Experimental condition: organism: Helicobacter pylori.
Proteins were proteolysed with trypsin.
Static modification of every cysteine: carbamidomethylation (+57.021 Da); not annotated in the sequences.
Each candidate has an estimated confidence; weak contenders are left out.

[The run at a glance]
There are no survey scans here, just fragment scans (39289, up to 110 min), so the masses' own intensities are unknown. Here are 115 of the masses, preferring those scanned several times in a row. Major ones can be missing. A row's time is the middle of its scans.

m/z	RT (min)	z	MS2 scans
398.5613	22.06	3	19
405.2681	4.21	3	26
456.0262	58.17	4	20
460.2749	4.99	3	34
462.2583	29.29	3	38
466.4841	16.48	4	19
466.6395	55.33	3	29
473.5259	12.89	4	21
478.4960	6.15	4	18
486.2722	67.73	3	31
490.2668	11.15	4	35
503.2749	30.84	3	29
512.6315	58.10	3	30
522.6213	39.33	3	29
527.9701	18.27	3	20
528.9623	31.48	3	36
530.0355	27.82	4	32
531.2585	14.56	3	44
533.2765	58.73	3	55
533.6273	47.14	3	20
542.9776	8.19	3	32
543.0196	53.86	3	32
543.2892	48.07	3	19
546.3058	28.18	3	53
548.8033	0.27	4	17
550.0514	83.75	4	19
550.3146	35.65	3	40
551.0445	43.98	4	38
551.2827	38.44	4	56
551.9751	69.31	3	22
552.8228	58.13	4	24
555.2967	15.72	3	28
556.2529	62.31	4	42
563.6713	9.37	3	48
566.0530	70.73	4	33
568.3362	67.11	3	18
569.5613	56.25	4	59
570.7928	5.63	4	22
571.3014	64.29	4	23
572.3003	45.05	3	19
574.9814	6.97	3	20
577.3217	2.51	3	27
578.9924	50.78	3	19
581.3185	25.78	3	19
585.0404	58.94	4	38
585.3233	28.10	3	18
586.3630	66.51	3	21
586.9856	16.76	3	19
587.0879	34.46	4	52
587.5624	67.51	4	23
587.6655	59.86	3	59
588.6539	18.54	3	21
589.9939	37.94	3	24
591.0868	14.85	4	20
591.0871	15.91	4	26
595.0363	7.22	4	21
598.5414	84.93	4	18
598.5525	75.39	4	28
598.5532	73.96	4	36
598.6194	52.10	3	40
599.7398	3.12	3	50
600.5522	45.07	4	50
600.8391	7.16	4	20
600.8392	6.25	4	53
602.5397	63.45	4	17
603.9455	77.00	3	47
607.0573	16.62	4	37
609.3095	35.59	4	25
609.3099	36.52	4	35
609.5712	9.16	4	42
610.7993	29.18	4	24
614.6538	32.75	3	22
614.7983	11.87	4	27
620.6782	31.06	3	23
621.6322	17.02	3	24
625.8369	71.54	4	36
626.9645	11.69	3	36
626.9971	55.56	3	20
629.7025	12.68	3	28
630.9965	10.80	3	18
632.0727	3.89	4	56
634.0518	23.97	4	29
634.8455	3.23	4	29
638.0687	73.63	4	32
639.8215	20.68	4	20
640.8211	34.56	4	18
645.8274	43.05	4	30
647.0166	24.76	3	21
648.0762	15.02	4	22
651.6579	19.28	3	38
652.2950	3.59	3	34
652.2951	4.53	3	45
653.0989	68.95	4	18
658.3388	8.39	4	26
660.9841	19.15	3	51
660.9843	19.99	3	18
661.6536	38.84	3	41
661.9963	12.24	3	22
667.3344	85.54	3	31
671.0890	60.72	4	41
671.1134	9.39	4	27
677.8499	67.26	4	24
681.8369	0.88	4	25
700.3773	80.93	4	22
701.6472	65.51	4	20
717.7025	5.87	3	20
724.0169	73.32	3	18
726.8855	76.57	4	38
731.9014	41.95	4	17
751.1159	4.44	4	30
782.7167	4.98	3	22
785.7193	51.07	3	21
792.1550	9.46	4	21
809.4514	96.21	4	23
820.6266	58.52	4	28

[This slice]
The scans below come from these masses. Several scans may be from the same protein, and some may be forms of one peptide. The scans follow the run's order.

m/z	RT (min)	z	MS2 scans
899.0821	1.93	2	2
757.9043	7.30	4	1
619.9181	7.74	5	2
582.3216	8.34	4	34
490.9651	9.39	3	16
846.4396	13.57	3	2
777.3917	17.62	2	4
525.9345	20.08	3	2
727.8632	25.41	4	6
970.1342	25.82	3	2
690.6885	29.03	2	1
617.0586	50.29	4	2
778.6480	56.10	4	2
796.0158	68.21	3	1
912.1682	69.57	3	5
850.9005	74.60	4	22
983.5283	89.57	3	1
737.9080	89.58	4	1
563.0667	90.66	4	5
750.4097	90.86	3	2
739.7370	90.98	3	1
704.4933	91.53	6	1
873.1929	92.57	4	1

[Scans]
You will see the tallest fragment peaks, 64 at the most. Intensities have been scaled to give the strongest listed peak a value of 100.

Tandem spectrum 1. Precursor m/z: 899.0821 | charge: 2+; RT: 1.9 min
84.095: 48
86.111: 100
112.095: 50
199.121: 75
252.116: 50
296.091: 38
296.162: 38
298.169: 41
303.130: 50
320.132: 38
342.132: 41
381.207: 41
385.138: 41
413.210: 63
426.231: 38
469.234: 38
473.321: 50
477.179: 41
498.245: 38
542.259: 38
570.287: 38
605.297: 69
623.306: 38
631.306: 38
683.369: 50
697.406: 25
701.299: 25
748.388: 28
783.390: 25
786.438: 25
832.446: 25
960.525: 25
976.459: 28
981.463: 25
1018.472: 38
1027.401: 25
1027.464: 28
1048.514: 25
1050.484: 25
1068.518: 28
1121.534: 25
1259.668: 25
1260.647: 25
Peak annotations: nothing assigned
Top hit: unidentified

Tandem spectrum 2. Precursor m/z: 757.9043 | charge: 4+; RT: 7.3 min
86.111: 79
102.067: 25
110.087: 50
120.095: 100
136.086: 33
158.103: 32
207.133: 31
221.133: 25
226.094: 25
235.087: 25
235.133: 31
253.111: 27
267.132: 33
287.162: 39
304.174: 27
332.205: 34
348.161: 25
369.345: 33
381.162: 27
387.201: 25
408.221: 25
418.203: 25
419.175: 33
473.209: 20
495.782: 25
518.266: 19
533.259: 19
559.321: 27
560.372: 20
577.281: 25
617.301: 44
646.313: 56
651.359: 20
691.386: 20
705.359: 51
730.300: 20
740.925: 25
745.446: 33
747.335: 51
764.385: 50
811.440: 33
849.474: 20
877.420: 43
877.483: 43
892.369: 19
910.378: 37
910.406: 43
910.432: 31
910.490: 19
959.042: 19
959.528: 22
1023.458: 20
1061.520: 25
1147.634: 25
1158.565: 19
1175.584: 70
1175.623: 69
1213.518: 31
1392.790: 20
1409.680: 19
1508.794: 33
Peak annotations: [(418.203, "y3"), (646.313, "y5"), (747.335, "y6"), (910.406, "y7"), (1023.458, "y8"), (617.301, "b5"), (764.385, "b6"), (877.483, "b7"), (495.782, "b8++"), (1175.623, "b10"), (1409.680, "b12"), (705.359, "b12++"), (1508.794, "b13"), (811.440, "b14++"), (730.300, "y6-NH3"), (892.369, "y7-H2O"), (1158.565, "b10-NH3"), (959.042, "b17-H2O++"), (959.528, "b17-NH3++"), (1147.634, "a10")]
Top hit: RMLSEFLLANPHVLLISAIYTNNNER
Probability: 99%
Lower-ranked matches: n/a
Source protein: Methyl-accepting chemotaxis protein (F7218_01955, A0A7K1NZ06)

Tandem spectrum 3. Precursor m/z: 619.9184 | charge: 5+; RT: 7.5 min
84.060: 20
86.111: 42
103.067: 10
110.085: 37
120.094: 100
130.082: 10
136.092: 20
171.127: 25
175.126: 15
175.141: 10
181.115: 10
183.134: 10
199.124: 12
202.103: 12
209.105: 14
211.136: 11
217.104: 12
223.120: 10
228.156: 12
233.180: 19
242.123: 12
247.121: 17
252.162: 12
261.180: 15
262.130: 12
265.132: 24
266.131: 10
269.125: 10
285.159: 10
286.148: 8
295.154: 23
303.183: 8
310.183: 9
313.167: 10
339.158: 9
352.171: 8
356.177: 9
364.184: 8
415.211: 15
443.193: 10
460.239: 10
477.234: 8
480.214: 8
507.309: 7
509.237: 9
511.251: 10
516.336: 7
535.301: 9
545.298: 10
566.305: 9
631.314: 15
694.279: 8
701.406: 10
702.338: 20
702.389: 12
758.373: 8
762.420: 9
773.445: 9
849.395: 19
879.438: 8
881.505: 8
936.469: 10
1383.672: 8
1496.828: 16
Peak annotations: [(631.314, "y5"), (702.338, "y6"), (849.395, "y7"), (1383.672, "y12"), (1496.828, "y13"), (879.438, "y15++"), (295.154, "y2-NH3")]
Top hit: EYPTPTNFQFLFNLGLRAHFASTMHR
Probability: 60%
Lower-ranked matches: another sequence or form 40%
Source protein: Hop family outer membrane protein HopG (hopG, A0AAE7AN09), if the peptide is right

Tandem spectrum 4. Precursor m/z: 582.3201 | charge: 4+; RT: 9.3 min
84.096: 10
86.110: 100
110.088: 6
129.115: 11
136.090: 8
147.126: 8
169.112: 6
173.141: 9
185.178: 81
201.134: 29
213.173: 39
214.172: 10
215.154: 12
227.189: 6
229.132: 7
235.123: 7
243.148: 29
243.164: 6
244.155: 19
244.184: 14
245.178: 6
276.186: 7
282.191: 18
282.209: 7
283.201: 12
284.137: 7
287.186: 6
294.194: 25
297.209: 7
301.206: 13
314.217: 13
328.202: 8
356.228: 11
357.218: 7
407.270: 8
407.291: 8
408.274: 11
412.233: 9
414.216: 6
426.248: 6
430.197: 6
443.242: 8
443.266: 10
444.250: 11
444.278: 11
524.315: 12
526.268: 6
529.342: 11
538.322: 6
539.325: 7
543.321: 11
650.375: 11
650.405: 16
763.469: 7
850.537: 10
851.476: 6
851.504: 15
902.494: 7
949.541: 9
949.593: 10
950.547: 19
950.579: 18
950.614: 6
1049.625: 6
Peak annotations: nothing assigned
Top hit: none found

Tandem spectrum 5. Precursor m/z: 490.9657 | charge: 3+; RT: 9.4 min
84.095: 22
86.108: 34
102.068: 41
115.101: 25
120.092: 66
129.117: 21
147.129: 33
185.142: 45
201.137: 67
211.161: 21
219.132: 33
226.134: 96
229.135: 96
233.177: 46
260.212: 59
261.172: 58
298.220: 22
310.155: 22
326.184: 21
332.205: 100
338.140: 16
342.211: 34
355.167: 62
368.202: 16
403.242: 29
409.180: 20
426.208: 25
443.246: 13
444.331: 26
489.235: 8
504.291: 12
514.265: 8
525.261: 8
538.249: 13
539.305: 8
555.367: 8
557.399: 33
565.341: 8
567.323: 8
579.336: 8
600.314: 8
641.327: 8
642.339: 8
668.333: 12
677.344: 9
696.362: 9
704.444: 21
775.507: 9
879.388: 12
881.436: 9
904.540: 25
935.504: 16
Peak annotations: [(444.331, "y4"), (557.399, "y5"), (704.444, "y6"), (775.507, "y7"), (904.540, "y8"), (565.341, "y10++"), (342.211, "b3"), (567.323, "b5"), (696.362, "b6")]
Top hit: VELPQEAFLAILK
Probability: 90%
Lower-ranked matches: n/a
Source protein: Elongation factor 4 (lepA, O25122)

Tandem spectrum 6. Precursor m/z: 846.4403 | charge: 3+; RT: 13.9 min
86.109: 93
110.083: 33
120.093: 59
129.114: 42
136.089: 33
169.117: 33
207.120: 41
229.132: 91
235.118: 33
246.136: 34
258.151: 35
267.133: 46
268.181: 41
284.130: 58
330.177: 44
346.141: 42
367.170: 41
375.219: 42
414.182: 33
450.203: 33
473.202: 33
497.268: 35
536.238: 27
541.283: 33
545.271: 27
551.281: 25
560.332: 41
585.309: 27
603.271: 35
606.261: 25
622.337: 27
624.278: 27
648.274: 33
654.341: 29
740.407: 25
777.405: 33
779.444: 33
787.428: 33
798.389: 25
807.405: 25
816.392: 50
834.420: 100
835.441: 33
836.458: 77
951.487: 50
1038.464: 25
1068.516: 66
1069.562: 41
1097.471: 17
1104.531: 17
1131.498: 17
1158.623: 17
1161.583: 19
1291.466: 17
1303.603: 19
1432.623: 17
Peak annotations: nothing assigned
Top hit: no peptide assigned

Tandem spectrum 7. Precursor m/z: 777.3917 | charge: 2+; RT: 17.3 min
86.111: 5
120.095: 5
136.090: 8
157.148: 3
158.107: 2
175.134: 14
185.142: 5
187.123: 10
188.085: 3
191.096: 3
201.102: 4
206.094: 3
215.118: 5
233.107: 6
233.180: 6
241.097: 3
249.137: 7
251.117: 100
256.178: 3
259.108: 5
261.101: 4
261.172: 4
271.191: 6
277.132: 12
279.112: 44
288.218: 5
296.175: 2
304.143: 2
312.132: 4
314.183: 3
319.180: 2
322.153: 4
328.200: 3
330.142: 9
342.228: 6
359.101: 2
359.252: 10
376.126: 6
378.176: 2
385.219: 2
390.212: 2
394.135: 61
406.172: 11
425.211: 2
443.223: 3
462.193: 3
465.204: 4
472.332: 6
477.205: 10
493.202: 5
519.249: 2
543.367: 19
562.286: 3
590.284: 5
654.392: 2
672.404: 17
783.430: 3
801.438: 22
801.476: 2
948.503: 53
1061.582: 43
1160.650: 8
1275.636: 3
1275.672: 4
Peak annotations: [(359.252, "y3"), (472.332, "y4"), (543.367, "y5"), (672.404, "y6"), (801.438, "y7"), (948.503, "y8"), (1061.582, "y9"), (1160.650, "y10"), (1275.672, "y11"), (394.135, "b3"), (493.202, "b4"), (654.392, "y6-H2O"), (328.200, "y6-NH3++"), (783.430, "y7-H2O"), (376.126, "b3-H2O"), (465.204, "a4"), (477.205, "internal FEEA"), (519.249, "internal LFEE")]
Top hit: DYDVLFEEAIALR
Probability: 99%
Lower-ranked matches: n/a
Source protein: Alkyl hydroperoxide reductase C (ahpC, P21762)

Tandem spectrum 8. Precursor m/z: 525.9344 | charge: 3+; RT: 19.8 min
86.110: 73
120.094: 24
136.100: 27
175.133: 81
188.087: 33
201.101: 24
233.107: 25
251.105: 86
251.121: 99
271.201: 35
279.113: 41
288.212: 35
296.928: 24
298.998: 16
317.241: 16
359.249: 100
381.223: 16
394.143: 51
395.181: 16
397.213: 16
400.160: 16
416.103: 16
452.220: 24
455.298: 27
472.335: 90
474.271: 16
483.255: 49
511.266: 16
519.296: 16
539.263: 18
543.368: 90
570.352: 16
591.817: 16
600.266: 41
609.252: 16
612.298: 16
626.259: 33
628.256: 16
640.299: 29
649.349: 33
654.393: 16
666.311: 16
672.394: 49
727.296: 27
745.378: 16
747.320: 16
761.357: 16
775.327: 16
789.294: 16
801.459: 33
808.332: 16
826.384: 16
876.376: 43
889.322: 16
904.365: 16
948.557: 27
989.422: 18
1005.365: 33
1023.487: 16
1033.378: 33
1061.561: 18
Compared with scan 7, the neutral mass is about 22.01 Da heavier. Recurring here: that scan's y3, y4, y5, y6 and y9.
Peak annotations: [(288.212, "y2"), (359.249, "y3"), (472.335, "y4"), (543.368, "y5"), (672.394, "y6"), (801.459, "y7"), (1061.561, "y9"), (649.349, "y11++"), (416.103, "b3"), (628.256, "b5"), (775.327, "b6"), (904.365, "b7"), (1033.378, "b8"), (455.298, "y4-NH3"), (654.393, "y6-H2O"), (251.105, "a2"), (600.266, "a5"), (876.376, "a7")]
Top hit: DYDVLFEEAIALR with a sodium ion in place of a proton (+21.982 Da); the site is not settled
Probability: 90%
Lower-ranked matches: n/a
Source protein: Alkyl hydroperoxide reductase C (ahpC, P21762)

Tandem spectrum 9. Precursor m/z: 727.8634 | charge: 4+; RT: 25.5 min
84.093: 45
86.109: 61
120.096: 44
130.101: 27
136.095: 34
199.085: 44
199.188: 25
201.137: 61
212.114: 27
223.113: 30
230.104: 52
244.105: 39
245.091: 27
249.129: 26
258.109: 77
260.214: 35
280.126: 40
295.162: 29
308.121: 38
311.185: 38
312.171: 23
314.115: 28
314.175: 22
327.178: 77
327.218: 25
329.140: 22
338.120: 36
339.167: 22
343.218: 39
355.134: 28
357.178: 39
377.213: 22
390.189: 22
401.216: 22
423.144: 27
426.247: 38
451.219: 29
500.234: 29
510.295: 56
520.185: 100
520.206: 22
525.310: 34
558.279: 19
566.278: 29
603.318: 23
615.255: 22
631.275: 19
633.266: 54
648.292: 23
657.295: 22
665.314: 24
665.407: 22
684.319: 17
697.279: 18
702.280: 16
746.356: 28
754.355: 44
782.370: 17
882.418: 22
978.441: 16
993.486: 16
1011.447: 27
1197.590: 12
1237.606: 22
Peak annotations: [(510.295, "y4"), (754.355, "y6"), (882.418, "y7"), (1011.447, "y8"), (1237.606, "y10"), (357.178, "b3"), (782.370, "b7"), (993.486, "y8-H2O"), (339.167, "b3-H2O"), (665.314, "b6-H2O")]
Top hit: ENIPTQVVSAPCFDLLIEQDESYLK
Probability: 90%
Lower-ranked matches: n/a
Source protein: a variant or close relative of Transketolase (tkt, A0A7K1NYU6)

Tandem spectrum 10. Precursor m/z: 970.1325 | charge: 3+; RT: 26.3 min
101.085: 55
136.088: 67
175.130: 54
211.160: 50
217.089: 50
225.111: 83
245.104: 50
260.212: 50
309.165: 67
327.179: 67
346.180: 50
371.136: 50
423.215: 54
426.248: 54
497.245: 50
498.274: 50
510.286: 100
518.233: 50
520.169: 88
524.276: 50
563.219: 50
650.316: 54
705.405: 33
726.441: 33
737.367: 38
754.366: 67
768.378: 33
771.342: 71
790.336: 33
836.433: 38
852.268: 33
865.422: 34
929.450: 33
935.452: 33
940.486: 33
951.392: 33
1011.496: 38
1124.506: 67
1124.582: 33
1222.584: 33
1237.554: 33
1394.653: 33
Peak annotations: [(510.286, "y4"), (754.366, "y6"), (1011.496, "y8"), (1124.582, "y9"), (935.452, "y15++"), (737.367, "y6-NH3"), (865.422, "y7-NH3"), (497.245, "y8-H2O++")]
Top hit: ENIPTQVVSAPCFDLLIEQDESYLK
Probability: 60%
Lower-ranked matches: another sequence or form 40%
Source protein: a variant or close relative of Transketolase (tkt, A0A7K1NYU6), if the peptide is right

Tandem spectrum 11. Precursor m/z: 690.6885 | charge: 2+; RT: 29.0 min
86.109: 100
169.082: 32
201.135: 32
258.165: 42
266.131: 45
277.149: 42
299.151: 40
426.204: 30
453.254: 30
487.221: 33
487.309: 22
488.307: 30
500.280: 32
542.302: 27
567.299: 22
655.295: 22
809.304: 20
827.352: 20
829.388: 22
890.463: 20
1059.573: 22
Peak annotations: nothing assigned
Top hit: no peptide assigned

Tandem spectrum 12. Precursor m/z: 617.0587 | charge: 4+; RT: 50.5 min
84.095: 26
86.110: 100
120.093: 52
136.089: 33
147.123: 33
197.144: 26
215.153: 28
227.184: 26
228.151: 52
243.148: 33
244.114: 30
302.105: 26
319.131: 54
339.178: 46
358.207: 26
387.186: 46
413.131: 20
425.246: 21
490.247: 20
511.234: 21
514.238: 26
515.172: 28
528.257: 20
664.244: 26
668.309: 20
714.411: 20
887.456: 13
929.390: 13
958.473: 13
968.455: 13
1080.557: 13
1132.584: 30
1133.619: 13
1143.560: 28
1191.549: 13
Peak annotations: nothing assigned
Top hit: none found

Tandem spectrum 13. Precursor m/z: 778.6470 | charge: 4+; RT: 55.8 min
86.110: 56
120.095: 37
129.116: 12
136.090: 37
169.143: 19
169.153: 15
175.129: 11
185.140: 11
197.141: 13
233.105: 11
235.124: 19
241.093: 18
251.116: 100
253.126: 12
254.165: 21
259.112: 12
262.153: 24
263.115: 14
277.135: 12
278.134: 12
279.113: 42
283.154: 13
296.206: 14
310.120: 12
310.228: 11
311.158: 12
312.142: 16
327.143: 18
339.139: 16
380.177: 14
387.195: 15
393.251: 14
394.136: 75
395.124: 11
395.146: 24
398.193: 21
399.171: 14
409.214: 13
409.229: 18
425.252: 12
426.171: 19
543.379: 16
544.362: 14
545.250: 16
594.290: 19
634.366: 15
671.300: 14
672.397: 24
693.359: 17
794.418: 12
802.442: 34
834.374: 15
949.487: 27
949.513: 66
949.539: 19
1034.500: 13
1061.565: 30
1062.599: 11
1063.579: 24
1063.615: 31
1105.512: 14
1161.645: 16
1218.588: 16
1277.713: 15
Peak annotations: nothing assigned
Top hit: unknown

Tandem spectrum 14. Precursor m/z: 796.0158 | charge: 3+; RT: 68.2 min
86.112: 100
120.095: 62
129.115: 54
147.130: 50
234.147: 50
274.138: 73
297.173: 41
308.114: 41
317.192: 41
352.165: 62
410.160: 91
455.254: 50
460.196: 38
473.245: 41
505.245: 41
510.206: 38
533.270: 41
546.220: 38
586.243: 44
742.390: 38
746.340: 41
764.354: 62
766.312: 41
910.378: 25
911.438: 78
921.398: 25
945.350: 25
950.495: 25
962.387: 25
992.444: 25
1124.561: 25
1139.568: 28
Peak annotations: [(234.147, "y2"), (764.354, "y6"), (911.438, "y7"), (1139.568, "y9"), (962.387, "b8"), (473.245, "y4-H2O"), (746.340, "y6-H2O"), (945.350, "b8-NH3")]
Top hit: GFM[Oxidation]DFFNSVDADIFCIQESK
Probability: 90%
Lower-ranked matches: n/a
Source protein: Exodeoxyribonuclease III (HGK51_07370, A0ABD7CEL7)

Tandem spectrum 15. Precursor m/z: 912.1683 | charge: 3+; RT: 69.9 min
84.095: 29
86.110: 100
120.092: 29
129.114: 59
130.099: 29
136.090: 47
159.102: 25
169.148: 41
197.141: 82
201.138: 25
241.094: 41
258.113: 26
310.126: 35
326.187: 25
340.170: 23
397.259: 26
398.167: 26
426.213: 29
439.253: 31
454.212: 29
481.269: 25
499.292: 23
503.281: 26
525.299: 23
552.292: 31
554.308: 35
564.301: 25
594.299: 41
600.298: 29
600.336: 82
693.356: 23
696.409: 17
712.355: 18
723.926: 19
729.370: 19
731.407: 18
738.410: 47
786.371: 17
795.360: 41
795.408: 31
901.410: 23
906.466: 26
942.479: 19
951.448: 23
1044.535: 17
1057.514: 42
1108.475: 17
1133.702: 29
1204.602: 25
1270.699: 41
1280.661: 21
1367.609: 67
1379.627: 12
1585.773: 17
Peak annotations: [(731.407, "y6"), (564.301, "b5"), (693.356, "b6"), (1204.602, "b11"), (600.298, "y5-H2O"), (906.466, "p-NH3+++")]
Top hit: LSYSIEAIIDVLGSQISITLVEENK
Probability: 60%
Lower-ranked matches: IIQNHSIIDKYQGLRQM[Oxidation]YQQIK at M+1 10%; another sequence or form 30%
The fragments do not clearly separate these candidates.
Source protein: DNA topoisomerase (A0A3G1LY85), if the peptide is right

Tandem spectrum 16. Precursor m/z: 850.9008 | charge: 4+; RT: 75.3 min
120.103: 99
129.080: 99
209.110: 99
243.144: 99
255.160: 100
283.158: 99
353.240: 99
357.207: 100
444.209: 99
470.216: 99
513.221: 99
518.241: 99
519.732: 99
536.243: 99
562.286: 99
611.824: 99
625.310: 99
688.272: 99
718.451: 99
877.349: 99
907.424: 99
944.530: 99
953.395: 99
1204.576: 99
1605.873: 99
Peak annotations: nothing assigned
Top hit: unknown

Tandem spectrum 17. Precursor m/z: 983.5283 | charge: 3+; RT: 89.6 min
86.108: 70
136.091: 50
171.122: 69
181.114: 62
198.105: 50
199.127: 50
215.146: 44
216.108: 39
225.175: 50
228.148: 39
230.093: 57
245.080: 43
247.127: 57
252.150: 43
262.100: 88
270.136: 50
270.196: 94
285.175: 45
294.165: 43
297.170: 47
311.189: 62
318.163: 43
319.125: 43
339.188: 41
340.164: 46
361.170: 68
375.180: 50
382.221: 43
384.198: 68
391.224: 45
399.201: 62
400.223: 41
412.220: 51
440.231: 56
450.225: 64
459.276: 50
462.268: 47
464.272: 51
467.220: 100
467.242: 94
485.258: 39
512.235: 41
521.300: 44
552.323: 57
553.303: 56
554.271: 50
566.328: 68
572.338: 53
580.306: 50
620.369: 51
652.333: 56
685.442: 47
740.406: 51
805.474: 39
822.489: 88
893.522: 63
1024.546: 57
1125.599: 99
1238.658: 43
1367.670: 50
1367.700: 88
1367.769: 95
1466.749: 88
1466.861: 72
Peak annotations: [(459.276, "y4"), (572.338, "y5"), (685.442, "y6"), (822.489, "y7"), (893.522, "y8"), (1024.546, "y9"), (1125.599, "y10"), (1238.658, "y11"), (1367.769, "y12"), (1466.861, "y13"), (805.474, "y7-NH3"), (566.328, "b6-CH4SO")]
Top hit: GIVVM[Oxidation]NIPTANTIAAVELTMAHLINAVR
Probability: 90%
Lower-ranked matches: n/a
Source protein: D-3-phosphoglycerate dehydrogenase (F7218_05910, A0A1Q9G2Z5)

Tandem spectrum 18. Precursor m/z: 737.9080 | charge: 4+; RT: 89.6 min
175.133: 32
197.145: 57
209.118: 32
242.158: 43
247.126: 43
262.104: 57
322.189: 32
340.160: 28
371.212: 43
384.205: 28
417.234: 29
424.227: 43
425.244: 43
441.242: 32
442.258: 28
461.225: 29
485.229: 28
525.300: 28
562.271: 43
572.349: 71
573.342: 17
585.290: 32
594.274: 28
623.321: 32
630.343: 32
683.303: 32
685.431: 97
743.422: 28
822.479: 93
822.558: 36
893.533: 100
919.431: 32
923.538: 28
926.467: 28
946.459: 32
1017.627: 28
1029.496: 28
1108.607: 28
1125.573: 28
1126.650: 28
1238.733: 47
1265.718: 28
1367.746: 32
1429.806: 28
Same neutral mass as scan 17, at another charge and at about the same time. The peaks in common include scan 17's y5, y6, y7, y8 and y12.
Peak annotations: [(572.349, "y5"), (685.431, "y6"), (822.479, "y7"), (893.533, "y8"), (1238.733, "y11"), (1367.746, "y12"), (630.343, "b6"), (743.422, "b7"), (442.258, "y4-NH3"), (923.538, "b9-H2O"), (1108.607, "b11-H2O"), (322.189, "internal AHL"), (485.229, "internal PTANT")]
Top hit: GIVVM[Oxidation]NIPTANTIAAVELTMAHLINAVR
Probability: 90%
Lower-ranked matches: n/a
Source protein: D-3-phosphoglycerate dehydrogenase (F7218_05910, A0A1Q9G2Z5)

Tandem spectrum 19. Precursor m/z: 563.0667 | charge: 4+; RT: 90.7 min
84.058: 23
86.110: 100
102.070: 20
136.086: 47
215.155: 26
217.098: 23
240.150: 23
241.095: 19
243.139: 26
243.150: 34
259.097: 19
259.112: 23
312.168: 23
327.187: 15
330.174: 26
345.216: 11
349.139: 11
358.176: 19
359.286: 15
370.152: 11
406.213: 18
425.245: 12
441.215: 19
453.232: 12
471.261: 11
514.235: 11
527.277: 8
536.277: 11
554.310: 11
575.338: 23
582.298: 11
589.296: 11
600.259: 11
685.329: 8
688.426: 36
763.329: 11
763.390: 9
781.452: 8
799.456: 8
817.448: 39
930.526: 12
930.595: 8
Peak annotations: [(575.338, "y5"), (688.426, "y6"), (817.448, "y7"), (930.526, "y8"), (259.097, "b2"), (471.261, "b4"), (763.329, "b6"), (799.456, "y7-H2O"), (453.232, "b4-H2O"), (582.298, "b5-H2O"), (330.174, "a3")]
Top hit: EEVLEYIGSLSVLELSELVK
Probability: 90%
Lower-ranked matches: n/a
Source protein: Large ribosomal subunit protein bL12 (rplL, P55834)

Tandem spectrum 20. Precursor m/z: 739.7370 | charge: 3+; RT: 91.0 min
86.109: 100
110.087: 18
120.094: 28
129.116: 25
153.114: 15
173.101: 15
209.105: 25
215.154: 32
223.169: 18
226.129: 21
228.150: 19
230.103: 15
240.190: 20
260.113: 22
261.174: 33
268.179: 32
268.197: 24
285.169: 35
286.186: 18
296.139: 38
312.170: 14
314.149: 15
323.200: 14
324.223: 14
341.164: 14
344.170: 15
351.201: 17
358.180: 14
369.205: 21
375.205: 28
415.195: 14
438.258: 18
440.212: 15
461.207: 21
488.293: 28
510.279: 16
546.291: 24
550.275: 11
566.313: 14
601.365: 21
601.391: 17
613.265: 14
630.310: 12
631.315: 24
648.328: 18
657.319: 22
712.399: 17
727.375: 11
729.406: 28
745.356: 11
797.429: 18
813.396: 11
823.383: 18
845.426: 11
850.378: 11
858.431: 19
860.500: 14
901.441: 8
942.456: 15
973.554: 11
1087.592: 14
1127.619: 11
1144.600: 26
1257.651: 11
Peak annotations: [(375.205, "y3"), (488.293, "y4"), (601.365, "y5"), (729.406, "y6"), (860.500, "y7"), (973.554, "y8"), (1087.592, "y9"), (1144.600, "y10"), (1257.651, "y11"), (286.186, "b3"), (358.180, "y3-NH3"), (712.399, "y6-NH3"), (1127.619, "y10-NH3"), (901.441, "y16-NH3++"), (942.456, "b9-H2O"), (461.207, "internal PSEF"), (631.315, "internal PSEFLG")]
Top hit: ATIITPSEFLGNLMQLLNNK
Probability: 99%
Lower-ranked matches: n/a
Source protein: Elongation factor 4 (lepA, O25122)

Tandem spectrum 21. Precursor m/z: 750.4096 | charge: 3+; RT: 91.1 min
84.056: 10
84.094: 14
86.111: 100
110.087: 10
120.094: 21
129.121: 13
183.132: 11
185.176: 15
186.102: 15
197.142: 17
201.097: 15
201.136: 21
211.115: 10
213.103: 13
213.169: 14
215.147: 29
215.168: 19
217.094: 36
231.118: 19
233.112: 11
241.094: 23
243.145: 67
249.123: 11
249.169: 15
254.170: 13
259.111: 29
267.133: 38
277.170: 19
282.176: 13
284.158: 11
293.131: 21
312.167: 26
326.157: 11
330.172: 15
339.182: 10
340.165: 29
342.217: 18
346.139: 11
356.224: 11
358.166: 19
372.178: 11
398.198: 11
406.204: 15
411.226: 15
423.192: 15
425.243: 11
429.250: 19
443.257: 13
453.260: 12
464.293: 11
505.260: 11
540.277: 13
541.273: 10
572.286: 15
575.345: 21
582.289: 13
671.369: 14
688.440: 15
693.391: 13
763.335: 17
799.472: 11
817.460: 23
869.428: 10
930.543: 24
Same neutral mass as scan 19, at another charge and at about the same time. Shared peaks include that scan's b6, y5, y6, y7 and y8.
Peak annotations: [(575.345, "y5"), (688.440, "y6"), (817.460, "y7"), (930.543, "y8"), (358.166, "b3"), (763.335, "b6"), (799.472, "y7-H2O"), (582.289, "b5-H2O"), (330.172, "a3")]
Top hit: EEVLEYIGSLSVLELSELVK
Probability: 90%
Lower-ranked matches: n/a
Source protein: Large ribosomal subunit protein bL12 (rplL, P55834)

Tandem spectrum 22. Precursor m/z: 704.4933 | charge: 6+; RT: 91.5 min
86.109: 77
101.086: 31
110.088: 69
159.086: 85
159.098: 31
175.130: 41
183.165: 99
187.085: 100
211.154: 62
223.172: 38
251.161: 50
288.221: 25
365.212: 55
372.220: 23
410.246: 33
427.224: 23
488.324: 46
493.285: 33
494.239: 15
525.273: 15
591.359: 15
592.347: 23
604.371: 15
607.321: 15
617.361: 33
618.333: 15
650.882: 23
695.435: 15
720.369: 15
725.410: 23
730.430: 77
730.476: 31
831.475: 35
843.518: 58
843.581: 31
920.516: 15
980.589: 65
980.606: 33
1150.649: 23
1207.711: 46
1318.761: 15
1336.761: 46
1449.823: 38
Peak annotations: nothing assigned
Top hit: unknown

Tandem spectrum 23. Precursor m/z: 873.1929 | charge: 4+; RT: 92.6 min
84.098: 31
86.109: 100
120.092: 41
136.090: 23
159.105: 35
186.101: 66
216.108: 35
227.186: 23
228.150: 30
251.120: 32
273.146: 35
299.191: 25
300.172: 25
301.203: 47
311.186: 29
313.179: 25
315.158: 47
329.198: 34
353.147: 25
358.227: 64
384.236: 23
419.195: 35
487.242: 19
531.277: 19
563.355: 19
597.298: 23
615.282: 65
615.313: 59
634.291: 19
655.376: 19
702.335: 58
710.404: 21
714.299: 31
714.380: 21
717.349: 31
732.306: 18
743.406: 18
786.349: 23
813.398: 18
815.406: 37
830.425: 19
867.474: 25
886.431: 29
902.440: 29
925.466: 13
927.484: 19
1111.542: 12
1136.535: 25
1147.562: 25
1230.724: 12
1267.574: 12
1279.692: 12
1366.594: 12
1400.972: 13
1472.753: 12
Peak annotations: [(615.282, "y6"), (702.335, "y7"), (815.406, "y8"), (886.431, "y9"), (1136.535, "y11"), (1267.574, "y12"), (634.291, "y12++"), (1366.594, "y13"), (732.306, "b7"), (902.440, "b9"), (251.120, "y5-NH3++"), (353.147, "b4-NH3"), (714.299, "b7-H2O"), (786.349, "b8-NH3"), (1111.542, "b11-NH3"), (419.195, "internal SPAY")]
Top hit: ANSPAYQAVLLALNAAAGLWQVMSYAISPCGPGK
Probability: 60%
Lower-ranked matches: another sequence or form 40%
Source protein: Outer membrane protein (F7218_02295, A0A7K1NZ56), if the peptide is right

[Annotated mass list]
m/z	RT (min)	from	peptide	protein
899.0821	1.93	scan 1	unlabelled	-
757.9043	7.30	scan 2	RMLSEFLLANPHVLLISAIYTNNNER	Methyl-accepting chemotaxis protein (A0A7K1NZ06)
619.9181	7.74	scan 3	EYPTPTNFQFLFNLGLRAHFASTMHR (uncertain)	hopG, if the peptide is right
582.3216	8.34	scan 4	unlabelled	-
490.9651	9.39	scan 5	VELPQEAFLAILK	lepA
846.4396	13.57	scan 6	unlabelled	-
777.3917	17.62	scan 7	DYDVLFEEAIALR	ahpC
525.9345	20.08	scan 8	DYDVLFEEAIALR + a sodium ion in place of a proton (+21.982 Da) (site open)	ahpC
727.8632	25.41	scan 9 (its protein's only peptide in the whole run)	ENIPTQVVSAPCFDLLIEQDESYLK	a variant or close relative of tkt (rests on one peptide)
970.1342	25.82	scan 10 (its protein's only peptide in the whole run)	ENIPTQVVSAPCFDLLIEQDESYLK (uncertain)	a variant or close relative of tkt, if the peptide is right (rests on one peptide)
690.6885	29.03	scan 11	unlabelled	-
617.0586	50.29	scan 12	unlabelled	-
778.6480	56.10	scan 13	unlabelled	-
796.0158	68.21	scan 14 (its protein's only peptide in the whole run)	GFM[Oxidation]DFFNSVDADIFCIQESK	Exodeoxyribonuclease III (A0ABD7CEL7) (rests on one peptide)
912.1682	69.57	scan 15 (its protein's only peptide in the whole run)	LSYSIEAIIDVLGSQISITLVEENK (uncertain)	DNA topoisomerase (A0A3G1LY85), if the peptide is right (rests on one peptide)
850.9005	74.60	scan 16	unlabelled	-
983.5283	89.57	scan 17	GIVVM[Oxidation]NIPTANTIAAVELTMAHLINAVR	D-3-phosphoglycerate dehydrogenase (A0A1Q9G2Z5)
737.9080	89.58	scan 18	GIVVM[Oxidation]NIPTANTIAAVELTMAHLINAVR	D-3-phosphoglycerate dehydrogenase (A0A1Q9G2Z5)
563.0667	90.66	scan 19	EEVLEYIGSLSVLELSELVK	rplL
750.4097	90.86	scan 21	EEVLEYIGSLSVLELSELVK	rplL
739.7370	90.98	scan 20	ATIITPSEFLGNLMQLLNNK	lepA
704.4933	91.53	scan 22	unlabelled	-
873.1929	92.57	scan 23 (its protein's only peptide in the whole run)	ANSPAYQAVLLALNAAAGLWQVMSYAISPCGPGK (uncertain)	Outer membrane protein (A0A7K1NZ56), if the peptide is right (rests on one peptide)

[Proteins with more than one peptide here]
- Scans 5 and 20: 2 peptides of Elongation factor 4 (lepA, O25122). These scans cover residues 412-431 and 588-600 of its 602 residues.